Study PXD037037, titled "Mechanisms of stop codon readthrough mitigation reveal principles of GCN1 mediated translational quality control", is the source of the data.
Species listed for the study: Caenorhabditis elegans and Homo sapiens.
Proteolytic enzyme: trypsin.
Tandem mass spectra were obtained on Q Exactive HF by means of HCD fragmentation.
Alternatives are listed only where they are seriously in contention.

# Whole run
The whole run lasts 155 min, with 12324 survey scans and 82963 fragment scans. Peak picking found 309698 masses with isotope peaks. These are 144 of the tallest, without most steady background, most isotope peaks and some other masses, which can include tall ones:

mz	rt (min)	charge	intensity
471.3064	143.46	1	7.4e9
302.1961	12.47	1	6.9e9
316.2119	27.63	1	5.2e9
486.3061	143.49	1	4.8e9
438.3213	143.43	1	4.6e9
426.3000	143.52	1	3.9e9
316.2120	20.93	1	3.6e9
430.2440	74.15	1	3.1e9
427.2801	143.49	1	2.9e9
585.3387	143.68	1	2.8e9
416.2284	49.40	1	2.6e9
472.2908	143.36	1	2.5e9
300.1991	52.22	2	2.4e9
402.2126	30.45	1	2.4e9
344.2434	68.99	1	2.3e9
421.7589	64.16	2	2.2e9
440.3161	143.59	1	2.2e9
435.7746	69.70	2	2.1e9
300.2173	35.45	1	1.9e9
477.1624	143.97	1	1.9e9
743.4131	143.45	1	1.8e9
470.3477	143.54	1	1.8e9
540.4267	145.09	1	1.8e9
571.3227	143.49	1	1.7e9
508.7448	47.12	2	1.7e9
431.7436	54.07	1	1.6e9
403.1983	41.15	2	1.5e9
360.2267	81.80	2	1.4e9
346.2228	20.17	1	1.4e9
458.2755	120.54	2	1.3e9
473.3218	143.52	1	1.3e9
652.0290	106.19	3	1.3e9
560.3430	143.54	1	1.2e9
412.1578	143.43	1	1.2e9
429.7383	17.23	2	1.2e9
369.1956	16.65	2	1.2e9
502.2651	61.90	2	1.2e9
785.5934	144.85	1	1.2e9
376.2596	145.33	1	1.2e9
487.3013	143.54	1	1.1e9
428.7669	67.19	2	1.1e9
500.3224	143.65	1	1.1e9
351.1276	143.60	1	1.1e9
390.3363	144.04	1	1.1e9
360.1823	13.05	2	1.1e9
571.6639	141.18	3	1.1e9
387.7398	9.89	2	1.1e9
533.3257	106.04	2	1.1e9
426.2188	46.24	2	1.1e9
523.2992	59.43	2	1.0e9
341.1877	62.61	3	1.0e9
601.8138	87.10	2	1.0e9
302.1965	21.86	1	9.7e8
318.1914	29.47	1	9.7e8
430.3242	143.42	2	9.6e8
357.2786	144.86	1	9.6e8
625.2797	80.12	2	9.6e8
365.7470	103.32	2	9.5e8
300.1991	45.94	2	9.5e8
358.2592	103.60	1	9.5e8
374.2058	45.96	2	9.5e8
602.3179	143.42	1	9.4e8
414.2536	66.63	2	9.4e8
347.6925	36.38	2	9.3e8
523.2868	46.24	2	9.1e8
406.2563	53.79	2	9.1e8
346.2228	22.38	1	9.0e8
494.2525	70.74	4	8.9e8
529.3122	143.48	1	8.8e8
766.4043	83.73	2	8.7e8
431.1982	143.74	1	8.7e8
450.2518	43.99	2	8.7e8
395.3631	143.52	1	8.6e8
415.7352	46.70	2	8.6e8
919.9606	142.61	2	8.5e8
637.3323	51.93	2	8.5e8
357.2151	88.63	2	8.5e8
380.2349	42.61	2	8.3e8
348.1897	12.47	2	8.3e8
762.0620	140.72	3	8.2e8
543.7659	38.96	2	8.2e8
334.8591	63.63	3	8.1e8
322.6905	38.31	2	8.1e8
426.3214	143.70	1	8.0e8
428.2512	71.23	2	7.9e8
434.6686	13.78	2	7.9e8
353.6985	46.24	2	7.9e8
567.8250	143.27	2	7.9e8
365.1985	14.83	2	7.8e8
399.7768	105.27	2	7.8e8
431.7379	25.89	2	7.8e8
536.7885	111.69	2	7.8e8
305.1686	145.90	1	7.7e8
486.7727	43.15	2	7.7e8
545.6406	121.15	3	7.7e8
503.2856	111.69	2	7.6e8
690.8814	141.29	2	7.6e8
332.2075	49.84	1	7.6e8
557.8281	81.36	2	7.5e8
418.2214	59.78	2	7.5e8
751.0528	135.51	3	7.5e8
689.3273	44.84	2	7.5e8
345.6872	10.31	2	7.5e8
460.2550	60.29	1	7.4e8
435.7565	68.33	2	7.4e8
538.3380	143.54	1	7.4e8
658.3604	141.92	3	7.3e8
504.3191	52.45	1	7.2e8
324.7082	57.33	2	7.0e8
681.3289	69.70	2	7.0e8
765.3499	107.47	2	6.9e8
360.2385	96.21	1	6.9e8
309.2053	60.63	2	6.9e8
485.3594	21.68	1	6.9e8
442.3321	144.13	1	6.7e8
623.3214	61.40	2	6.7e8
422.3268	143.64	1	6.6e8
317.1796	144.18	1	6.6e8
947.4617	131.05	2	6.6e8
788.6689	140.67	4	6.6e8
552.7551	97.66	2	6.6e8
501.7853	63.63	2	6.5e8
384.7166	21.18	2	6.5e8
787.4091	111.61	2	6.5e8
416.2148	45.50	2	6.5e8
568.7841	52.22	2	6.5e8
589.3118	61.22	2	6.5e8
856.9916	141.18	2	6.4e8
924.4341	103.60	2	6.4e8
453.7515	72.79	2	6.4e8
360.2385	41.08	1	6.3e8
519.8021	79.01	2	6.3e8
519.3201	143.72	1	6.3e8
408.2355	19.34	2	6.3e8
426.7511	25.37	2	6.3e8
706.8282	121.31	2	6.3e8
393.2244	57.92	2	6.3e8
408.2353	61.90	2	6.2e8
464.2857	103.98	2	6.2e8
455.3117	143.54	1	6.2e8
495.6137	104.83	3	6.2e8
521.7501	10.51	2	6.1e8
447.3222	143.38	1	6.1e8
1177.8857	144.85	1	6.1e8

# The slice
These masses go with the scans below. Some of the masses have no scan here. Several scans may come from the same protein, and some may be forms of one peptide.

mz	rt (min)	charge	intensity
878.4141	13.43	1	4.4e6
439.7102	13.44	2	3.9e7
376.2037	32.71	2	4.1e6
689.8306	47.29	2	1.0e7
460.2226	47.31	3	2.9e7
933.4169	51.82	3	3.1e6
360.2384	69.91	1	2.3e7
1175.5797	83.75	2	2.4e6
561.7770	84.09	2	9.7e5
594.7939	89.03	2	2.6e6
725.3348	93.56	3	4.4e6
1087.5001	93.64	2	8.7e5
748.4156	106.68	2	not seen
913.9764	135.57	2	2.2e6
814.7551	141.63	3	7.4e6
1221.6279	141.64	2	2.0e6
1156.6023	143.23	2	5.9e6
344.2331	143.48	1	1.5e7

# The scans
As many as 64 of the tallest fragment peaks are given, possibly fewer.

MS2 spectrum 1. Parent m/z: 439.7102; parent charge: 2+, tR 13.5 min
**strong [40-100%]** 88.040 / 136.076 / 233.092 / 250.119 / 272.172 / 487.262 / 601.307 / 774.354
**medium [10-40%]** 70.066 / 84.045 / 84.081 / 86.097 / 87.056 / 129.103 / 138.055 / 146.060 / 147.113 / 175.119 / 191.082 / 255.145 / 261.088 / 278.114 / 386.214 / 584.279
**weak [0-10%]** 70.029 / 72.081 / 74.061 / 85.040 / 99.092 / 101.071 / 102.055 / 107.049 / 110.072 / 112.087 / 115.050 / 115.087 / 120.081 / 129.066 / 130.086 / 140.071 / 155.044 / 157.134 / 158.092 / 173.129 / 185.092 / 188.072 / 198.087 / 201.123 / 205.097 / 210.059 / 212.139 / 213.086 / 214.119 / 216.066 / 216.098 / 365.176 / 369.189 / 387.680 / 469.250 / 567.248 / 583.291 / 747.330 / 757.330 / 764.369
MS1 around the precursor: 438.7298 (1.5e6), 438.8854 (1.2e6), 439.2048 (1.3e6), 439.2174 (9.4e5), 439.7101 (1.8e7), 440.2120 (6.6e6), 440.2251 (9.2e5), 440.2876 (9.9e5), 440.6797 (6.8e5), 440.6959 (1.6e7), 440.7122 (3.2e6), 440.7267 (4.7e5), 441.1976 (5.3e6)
Assignment: NYNTNPR (near certain)
Fragment annotation: [(175.119, "y1"), (272.172, "y2"), (386.214, "y3"), (487.262, "y4"), (601.307, "y5"), (764.369, "y6"), (278.114, "b2"), (158.092, "y1-NH3"), (255.145, "y2-NH3"), (369.189, "y3-NH3"), (469.250, "y4-H2O"), (583.291, "y5-H2O"), (584.279, "y5-NH3"), (261.088, "b2-NH3"), (87.056, "a1"), (250.119, "a2"), (198.087, "int. NT-H2O"), (216.098, "int. NT"), (70.066, "imm(P)"), (74.061, "imm(T)"), (112.087, "imm(R-NH3)"), (136.076, "imm(Y)")]

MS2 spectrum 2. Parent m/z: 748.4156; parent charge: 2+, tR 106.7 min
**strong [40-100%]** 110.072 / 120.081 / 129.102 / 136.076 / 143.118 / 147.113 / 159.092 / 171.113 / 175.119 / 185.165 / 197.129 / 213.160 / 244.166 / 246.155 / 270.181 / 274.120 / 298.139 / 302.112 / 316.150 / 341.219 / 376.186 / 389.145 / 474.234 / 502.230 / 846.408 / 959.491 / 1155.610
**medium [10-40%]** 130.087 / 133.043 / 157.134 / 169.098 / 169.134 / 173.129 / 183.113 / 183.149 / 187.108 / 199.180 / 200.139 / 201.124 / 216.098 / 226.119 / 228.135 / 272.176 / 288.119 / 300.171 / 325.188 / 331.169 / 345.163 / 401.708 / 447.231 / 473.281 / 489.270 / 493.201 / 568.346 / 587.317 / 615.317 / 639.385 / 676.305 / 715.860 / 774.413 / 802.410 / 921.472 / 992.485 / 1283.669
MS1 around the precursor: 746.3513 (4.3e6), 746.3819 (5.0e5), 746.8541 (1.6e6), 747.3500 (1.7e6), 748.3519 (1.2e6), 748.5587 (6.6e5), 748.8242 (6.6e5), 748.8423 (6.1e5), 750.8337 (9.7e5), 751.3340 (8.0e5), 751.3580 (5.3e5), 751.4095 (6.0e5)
Assignment: LVGAPVIGLNDSGGAR (near certain)
Fragment annotation: [(175.119, "y1"), (246.155, "y2"), (447.231, "y5"), (676.305, "y7"), (846.408, "y9"), (959.491, "y10"), (1155.610, "y12"), (1283.669, "y14"), (213.160, "b2"), (270.181, "b3"), (341.219, "b4"), (185.165, "a2"), (226.119, "int. GAP"), (228.135, "int. VGA"), (325.188, "int. VGAP")]

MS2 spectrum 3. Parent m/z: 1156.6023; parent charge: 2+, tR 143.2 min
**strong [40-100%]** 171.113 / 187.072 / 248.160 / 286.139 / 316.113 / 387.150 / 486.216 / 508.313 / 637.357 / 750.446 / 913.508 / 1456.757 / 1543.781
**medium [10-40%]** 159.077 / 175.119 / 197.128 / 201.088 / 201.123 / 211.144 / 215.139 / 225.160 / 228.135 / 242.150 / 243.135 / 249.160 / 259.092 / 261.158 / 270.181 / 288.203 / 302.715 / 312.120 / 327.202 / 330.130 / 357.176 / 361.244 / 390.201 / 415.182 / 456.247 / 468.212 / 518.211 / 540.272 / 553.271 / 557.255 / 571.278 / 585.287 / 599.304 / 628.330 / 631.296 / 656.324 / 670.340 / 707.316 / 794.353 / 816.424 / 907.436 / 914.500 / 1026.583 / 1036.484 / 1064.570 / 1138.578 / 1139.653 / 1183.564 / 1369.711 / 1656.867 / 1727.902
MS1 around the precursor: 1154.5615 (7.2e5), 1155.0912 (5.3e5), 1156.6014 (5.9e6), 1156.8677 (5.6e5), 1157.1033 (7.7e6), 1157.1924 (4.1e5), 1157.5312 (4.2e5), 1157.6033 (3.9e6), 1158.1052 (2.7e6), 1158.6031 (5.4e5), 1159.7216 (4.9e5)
Assignment: AVVGEEALSSDDLLYLEFLTK (near certain)
Fragment annotation: [(248.160, "y2"), (361.244, "y3"), (508.313, "y4"), (637.357, "y5"), (750.446, "y6"), (913.508, "y7"), (1026.583, "y8"), (1139.653, "y9"), (1369.711, "y11"), (1456.757, "y12"), (1543.781, "y13"), (1656.867, "y14"), (1727.902, "y15"), (171.113, "b2"), (270.181, "b3"), (327.202, "b4"), (456.247, "b5"), (585.287, "b6"), (656.324, "b7"), (628.330, "a7"), (159.077, "int. GE-CO"), (187.072, "int. GE"), (197.128, "int. LT-H2O"), (201.088, "int. EA"), (201.123, "int. LS"), (215.139, "int. LT"), (243.135, "int. LE"), (259.092, "int. EE"), (261.158, "int. FL"), (286.139, "int. VGE"), (312.120, "int. EEA-H2O"), (316.113, "int. GEE"), (330.130, "int. EEA"), (387.150, "int. GEEA"), (390.201, "int. LEF"), (415.182, "int. VGEE")]

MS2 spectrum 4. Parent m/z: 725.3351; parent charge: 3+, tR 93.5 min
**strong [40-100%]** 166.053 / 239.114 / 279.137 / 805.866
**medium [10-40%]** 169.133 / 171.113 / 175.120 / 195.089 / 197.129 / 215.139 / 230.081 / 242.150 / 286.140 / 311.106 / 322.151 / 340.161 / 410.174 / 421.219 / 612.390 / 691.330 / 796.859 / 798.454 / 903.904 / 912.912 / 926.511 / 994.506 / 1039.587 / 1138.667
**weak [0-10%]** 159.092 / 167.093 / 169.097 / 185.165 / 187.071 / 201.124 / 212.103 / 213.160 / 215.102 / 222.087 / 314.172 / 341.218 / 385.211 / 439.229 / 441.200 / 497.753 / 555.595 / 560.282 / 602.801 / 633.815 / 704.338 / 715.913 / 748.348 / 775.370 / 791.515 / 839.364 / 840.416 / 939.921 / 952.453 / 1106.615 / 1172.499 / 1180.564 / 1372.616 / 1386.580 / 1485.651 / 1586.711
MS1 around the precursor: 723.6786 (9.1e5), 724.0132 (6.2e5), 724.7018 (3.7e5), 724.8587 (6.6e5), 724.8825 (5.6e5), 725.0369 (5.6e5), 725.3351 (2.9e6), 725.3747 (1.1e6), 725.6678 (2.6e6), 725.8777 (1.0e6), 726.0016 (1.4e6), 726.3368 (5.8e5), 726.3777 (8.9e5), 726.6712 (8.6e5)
Assignment: THTVTSGVAHGAFDNDVDALM[Oxidation] (near certain)
Fragment annotation: [(166.053, "y1"), (279.137, "y2"), (239.114, "b2"), (340.161, "b3"), (439.229, "b4"), (560.282, "b12++"), (633.815, "b13++"), (691.330, "b14++"), (748.348, "b15++"), (805.866, "b16++"), (912.912, "b18++"), (215.139, "y2-CH4SO"), (322.151, "b3-H2O"), (421.219, "b4-H2O"), (796.859, "b16-H2O++"), (903.904, "b18-H2O++"), (939.921, "b19-NH3++"), (167.093, "int. HG-CO"), (171.113, "int. VA"), (187.071, "int. DA"), (195.089, "int. HG"), (201.124, "int. TV"), (215.102, "int. DV"), (286.140, "int. VDA")]

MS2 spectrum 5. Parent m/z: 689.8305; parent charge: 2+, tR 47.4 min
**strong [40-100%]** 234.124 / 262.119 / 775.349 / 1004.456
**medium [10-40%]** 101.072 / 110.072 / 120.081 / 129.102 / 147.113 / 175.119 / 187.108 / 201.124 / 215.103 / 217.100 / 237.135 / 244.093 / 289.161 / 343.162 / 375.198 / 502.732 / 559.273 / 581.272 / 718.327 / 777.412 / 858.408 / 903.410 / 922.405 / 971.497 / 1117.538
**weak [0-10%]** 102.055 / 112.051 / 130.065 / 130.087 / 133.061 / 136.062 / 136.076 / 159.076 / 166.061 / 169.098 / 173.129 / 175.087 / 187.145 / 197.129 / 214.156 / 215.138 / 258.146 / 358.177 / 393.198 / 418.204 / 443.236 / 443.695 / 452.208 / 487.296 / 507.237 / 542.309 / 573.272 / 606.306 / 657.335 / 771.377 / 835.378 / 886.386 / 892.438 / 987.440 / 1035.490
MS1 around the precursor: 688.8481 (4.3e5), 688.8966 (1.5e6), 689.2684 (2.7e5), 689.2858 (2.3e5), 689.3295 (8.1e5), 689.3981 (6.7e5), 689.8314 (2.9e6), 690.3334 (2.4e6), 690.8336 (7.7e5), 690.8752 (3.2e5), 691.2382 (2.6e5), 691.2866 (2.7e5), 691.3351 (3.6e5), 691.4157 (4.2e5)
Assignment: NFITQGHYENR (near certain)
Fragment annotation: [(175.119, "y1"), (289.161, "y2"), (418.204, "y3"), (581.272, "y4"), (718.327, "y5"), (775.349, "y6"), (903.410, "y7"), (452.208, "y7++"), (1004.456, "y8"), (502.732, "y8++"), (1117.538, "y9"), (559.273, "y9++"), (262.119, "b2"), (886.386, "y7-NH3"), (443.695, "y7-NH3++"), (358.177, "b3-NH3"), (234.124, "a2"), (187.145, "int. IT-CO"), (197.129, "int. IT-H2O"), (215.138, "int. IT"), (244.093, "int. EN"), (101.072, "imm(Q)"), (102.055, "imm(E)"), (110.072, "imm(H)"), (120.081, "imm(F)"), (136.076, "imm(Y)")]

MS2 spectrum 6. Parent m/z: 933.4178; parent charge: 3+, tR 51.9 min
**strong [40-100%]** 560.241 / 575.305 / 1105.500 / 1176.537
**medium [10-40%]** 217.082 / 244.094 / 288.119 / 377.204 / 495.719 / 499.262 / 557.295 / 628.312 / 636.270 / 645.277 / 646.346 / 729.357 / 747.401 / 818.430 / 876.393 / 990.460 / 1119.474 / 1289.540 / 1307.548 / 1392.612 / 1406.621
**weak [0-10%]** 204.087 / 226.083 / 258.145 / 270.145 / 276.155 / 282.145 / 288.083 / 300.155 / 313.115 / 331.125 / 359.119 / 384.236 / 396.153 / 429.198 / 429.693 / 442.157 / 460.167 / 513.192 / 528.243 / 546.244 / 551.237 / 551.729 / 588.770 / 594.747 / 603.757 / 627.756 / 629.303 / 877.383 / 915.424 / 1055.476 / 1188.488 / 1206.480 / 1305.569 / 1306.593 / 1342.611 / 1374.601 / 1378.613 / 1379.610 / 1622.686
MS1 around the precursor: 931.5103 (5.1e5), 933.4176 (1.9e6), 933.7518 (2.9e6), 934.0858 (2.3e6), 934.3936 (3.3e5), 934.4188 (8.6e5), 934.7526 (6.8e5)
Assignment: RNLDETM[Oxidation]NESTVSEAN[Deamidated]GDATAPTTEK (near certain)
Fragment annotation: [(276.155, "y2"), (377.204, "y3"), (575.305, "y5"), (646.346, "y6"), (747.401, "y7"), (818.430, "y8"), (990.460, "y10"), (1105.500, "y11"), (1176.537, "y12"), (588.770, "y12++"), (1305.569, "y13"), (1392.612, "y14"), (384.236, "b3"), (499.262, "b4"), (628.312, "b5"), (729.357, "b6"), (876.393, "b7"), (495.719, "b8++"), (1119.474, "b9"), (560.241, "b9++"), (603.757, "b10++"), (1307.548, "b11"), (1406.621, "b12"), (1622.686, "b14"), (258.145, "y2-H2O"), (557.295, "y5-H2O"), (1374.601, "y14-H2O"), (429.693, "b7-H2O++"), (1055.476, "b9-CH4SO"), (551.237, "b9-H2O++"), (551.729, "b9-NH3++"), (1188.488, "b10-H2O"), (594.747, "b10-H2O++"), (1289.540, "b11-H2O"), (645.277, "b11-H2O++"), (217.082, "int. ES"), (226.083, "int. NE-H2O"), (244.094, "int. NE"), (270.145, "int. TAP"), (282.145, "int. PTT-H2O"), (288.083, "int. N[Deamidated]GD"), (288.119, "int. SEA"), (300.155, "int. PTT"), (313.115, "int. NES-H2O"), (331.125, "int. NES"), (359.119, "int. AN[Deamidated]GD"), (429.198, "int. PTTE")]

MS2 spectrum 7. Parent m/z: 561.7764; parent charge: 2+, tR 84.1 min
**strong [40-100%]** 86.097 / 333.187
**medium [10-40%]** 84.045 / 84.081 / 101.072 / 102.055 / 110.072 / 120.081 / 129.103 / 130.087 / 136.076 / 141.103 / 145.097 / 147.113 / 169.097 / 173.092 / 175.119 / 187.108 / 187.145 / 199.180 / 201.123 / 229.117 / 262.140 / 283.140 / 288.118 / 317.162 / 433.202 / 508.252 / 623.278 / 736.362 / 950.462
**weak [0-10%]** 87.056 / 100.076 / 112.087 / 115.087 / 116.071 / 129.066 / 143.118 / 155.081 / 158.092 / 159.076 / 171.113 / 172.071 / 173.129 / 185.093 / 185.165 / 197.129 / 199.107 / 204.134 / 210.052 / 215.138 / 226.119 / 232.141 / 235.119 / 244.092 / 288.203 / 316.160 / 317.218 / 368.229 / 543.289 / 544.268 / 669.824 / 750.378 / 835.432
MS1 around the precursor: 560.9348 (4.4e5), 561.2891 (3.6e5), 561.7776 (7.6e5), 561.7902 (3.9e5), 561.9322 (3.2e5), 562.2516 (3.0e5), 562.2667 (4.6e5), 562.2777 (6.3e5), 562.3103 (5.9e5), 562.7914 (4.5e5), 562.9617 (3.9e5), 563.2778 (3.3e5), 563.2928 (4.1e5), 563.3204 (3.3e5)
Assignment: TADVIDGFER (near certain)
Fragment annotation: [(175.119, "y1"), (508.252, "y4"), (623.278, "y5"), (736.362, "y6"), (835.432, "y7"), (950.462, "y8"), (173.092, "b2"), (288.118, "b3"), (158.092, "y1-NH3"), (155.081, "b2-H2O"), (145.097, "a2"), (84.045, "imm(E-H2O)"), (86.097, "imm(L/I)"), (102.055, "imm(E)"), (112.087, "imm(R-NH3)"), (120.081, "imm(F)")]

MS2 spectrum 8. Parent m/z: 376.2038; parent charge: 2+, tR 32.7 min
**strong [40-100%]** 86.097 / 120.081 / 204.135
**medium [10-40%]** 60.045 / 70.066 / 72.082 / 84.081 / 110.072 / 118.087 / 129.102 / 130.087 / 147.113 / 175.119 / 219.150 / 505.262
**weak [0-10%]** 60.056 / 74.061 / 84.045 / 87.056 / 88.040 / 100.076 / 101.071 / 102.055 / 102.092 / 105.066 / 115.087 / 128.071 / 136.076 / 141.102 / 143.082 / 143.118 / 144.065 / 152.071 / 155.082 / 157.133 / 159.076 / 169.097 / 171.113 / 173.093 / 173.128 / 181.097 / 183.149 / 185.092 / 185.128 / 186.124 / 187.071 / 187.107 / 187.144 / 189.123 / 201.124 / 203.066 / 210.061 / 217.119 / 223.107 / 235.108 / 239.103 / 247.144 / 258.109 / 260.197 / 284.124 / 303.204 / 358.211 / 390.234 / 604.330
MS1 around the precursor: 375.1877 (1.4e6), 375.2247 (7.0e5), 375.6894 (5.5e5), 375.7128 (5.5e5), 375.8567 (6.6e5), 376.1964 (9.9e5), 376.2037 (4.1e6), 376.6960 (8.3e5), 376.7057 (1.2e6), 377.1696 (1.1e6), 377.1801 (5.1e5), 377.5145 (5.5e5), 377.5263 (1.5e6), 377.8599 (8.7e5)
Assignment: FVDSVGK (very likely)
Fragment annotation: [(147.113, "y1"), (204.135, "y2"), (303.204, "y3"), (390.234, "y4"), (505.262, "y5"), (604.330, "y6"), (247.144, "b2"), (129.102, "y1-H2O"), (130.087, "y1-NH3"), (186.124, "y2-H2O"), (187.107, "y2-NH3"), (219.150, "a2"), (203.066, "int. DS"), (60.045, "imm(S)"), (72.082, "imm(V)"), (84.081, "imm(K-NH3)"), (88.040, "imm(D)"), (120.081, "imm(F)")]

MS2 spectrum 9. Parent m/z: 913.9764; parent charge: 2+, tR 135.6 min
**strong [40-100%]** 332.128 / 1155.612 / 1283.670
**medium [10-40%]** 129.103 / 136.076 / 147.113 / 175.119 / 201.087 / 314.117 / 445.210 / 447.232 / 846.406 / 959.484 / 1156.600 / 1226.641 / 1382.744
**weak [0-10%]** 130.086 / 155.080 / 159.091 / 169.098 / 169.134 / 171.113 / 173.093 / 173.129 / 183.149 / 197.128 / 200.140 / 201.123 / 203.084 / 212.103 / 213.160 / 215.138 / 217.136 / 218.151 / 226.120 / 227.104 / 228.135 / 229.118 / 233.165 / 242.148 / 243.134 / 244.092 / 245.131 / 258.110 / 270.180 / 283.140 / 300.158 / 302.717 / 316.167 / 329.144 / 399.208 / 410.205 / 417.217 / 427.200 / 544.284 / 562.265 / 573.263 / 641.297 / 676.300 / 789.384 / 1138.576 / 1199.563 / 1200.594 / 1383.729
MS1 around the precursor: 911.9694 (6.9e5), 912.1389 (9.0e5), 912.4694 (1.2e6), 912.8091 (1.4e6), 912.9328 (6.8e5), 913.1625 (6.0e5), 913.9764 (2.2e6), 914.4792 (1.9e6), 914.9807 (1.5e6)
Relative to scan 2, the neutral mass is about 331.12 Da heavier. The peaks in common include that scan's y1, y5, y7, y9, y10, y12 and y14. Shifted by that mass: scan 2's b2 to 544.284 (b5 here).
Assignment: EAMLVGAPVIGLNDSGGAR (near certain)
Fragment annotation: [(175.119, "y1"), (447.232, "y5"), (562.265, "y6"), (676.300, "y7"), (789.384, "y8"), (846.406, "y9"), (959.484, "y10"), (1155.612, "y12"), (1226.641, "y13"), (1283.670, "y14"), (1382.744, "y15"), (201.087, "b2"), (332.128, "b3"), (445.210, "b4"), (544.284, "b5"), (1138.576, "y12-NH3"), (314.117, "b3-H2O"), (427.200, "b4-H2O"), (173.093, "a2"), (417.217, "a4"), (169.098, "int. AP"), (169.134, "int. PV-CO"), (171.113, "int. IG"), (197.128, "int. PV"), (200.140, "int. LN-CO"), (203.084, "int. AM"), (213.160, "int. LV"), (217.136, "int. ML-CO"), (226.120, "int. GAP"), (228.135, "int. LN"), (245.131, "int. ML"), (270.180, "int. LVG"), (316.167, "int. AML")]

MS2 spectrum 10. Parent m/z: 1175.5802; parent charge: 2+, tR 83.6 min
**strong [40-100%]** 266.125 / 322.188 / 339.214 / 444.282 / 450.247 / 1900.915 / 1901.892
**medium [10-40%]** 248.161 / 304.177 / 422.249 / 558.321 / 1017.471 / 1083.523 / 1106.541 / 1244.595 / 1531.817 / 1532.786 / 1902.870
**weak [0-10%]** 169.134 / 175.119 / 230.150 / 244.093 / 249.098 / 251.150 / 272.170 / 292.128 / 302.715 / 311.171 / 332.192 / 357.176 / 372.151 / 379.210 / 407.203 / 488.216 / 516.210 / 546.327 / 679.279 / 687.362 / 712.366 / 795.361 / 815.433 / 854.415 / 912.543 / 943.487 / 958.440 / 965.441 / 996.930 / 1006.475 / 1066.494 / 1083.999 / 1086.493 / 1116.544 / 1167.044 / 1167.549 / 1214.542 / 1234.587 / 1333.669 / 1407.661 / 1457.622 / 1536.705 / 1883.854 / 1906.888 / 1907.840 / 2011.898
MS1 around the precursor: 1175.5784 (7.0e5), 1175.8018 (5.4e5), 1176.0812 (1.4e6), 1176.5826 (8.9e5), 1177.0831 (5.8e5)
Assignment: unassigned

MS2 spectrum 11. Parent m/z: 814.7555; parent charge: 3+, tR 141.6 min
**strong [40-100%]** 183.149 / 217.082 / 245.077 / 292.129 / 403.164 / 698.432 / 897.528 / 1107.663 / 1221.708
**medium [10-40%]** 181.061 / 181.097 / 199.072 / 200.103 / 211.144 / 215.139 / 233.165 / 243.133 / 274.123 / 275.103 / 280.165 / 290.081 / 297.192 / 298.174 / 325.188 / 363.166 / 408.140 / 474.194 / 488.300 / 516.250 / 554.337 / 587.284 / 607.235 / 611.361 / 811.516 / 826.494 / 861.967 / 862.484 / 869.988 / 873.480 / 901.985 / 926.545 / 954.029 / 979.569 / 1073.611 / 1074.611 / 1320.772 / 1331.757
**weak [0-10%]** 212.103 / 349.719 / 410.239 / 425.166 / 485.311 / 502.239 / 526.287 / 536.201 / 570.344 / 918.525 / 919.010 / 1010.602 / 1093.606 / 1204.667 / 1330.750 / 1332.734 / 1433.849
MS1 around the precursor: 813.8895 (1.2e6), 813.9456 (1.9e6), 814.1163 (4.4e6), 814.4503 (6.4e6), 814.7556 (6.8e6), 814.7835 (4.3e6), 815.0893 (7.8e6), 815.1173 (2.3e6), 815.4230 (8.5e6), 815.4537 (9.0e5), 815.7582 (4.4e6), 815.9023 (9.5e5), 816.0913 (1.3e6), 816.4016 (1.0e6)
Assignment: DEYQALC[Carbamidomethyl]ELVNPIAQPLANRK (near certain)
Fragment annotation: [(488.300, "y4"), (698.432, "y6"), (349.719, "y6++"), (826.494, "y7"), (897.528, "y8"), (1010.602, "y9"), (1107.663, "y10"), (554.337, "y10++"), (1221.708, "y11"), (611.361, "y11++"), (1320.772, "y12"), (1433.849, "y13"), (861.967, "y15++"), (918.525, "y16++"), (954.029, "y17++"), (245.077, "b2"), (408.140, "b3"), (536.201, "b4"), (607.235, "b5"), (1204.667, "y11-NH3"), (217.082, "a2"), (183.149, "int. PI-CO"), (200.103, "int. QA"), (211.144, "int. PI"), (212.103, "int. NP"), (215.139, "int. EL-CO"), (243.133, "int. EL"), (274.123, "int. LC[Carbamidomethyl]"), (290.081, "int. C[Carbamidomethyl]E"), (292.129, "int. YQ"), (325.188, "int. NPI"), (363.166, "int. YQA"), (403.164, "int. LC[Carbamidomethyl]E"), (410.239, "int. PIAQ"), (516.250, "int. LC[Carbamidomethyl]EL")]

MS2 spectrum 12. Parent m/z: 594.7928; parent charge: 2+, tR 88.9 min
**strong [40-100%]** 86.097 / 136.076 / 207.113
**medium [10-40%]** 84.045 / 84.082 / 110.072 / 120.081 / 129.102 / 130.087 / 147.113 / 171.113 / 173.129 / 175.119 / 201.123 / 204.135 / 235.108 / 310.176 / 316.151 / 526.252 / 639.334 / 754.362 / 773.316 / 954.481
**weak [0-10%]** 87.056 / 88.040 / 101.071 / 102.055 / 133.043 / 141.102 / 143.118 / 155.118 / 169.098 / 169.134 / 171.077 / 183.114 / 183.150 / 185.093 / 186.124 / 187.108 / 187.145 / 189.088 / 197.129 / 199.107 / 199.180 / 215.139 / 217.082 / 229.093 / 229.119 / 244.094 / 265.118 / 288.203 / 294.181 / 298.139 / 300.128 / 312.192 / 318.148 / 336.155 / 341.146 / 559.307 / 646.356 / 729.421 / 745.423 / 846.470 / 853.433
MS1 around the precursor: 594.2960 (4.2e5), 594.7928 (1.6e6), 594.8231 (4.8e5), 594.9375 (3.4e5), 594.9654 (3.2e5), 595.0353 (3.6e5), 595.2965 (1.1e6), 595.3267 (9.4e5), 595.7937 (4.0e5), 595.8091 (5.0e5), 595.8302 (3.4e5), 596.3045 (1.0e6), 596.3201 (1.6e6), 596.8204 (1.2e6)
Assignment: AYTVDLSEYK (near certain)
Fragment annotation: [(147.113, "y1"), (310.176, "y2"), (526.252, "y4"), (639.334, "y5"), (754.362, "y6"), (853.433, "y7"), (954.481, "y8"), (235.108, "b2"), (336.155, "b3"), (129.102, "y1-H2O"), (130.087, "y1-NH3"), (318.148, "b3-H2O"), (207.113, "a2"), (173.129, "int. TV-CO"), (183.114, "int. TV-H2O"), (189.088, "int. SE-CO"), (201.123, "int. TV"), (217.082, "int. SE"), (229.119, "int. DL"), (265.118, "int. YT"), (298.139, "int. TVD-H2O"), (316.151, "int. TVD"), (84.045, "imm(E-H2O)"), (84.082, "imm(K-NH3)"), (86.097, "imm(L/I)"), (88.040, "imm(D)"), (102.055, "imm(E)"), (136.076, "imm(Y)")]

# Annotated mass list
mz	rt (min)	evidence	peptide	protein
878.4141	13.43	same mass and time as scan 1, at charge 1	NYNTNPR	vha-12
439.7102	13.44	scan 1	NYNTNPR	vha-12
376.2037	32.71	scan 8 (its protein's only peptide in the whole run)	FVDSVGK	timp-1 (rests on one peptide)
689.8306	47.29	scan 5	NFITQGHYENR	vha-12
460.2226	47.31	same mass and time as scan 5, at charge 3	NFITQGHYENR	vha-12
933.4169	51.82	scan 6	RNLDETM[Oxidation]NESTVSEAN[Deamidated]GDATAPTTEK	Y48A6B.3
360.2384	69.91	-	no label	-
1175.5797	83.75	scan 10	no label	-
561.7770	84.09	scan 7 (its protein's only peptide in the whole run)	TADVIDGFER	clpf-1 (rests on one peptide)
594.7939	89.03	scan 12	AYTVDLSEYK	dhs-3
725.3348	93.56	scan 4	THTVTSGVAHGAFDNDVDALM[Oxidation]	pccb-1
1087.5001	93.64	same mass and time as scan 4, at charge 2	THTVTSGVAHGAFDNDVDALM[Oxidation]	pccb-1
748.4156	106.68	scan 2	LVGAPVIGLNDSGGAR	pccb-1
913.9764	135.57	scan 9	EAMLVGAPVIGLNDSGGAR	pccb-1
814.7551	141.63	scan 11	DEYQALC[Carbamidomethyl]ELVNPIAQPLANRK	Y48A6B.3
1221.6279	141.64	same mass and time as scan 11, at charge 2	DEYQALC[Carbamidomethyl]ELVNPIAQPLANRK	Y48A6B.3
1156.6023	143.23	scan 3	AVVGEEALSSDDLLYLEFLTK	vha-12
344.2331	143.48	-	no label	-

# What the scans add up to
- Scans 1, 3 and 5: 3 peptides of V-type proton ATPase subunit B 1 (vha-12, Q19626). These scans cover residues 20-26, 417-437 and 441-451 of its 491 residues.
- Scans 2, 4 and 9: 3 peptides of Propionyl-CoA carboxylase beta chain, mitochondrial (pccb-1, Q20676). These scans cover residues 143-161 and 245-265 of its 536 residues.
- Scans 6 and 11: 2 peptides of Putative H/ACA ribonucleoprotein complex subunit 2-like protein (Y48A6B.3, Q9XXD4). These scans cover residues 4-50 of its 163 residues.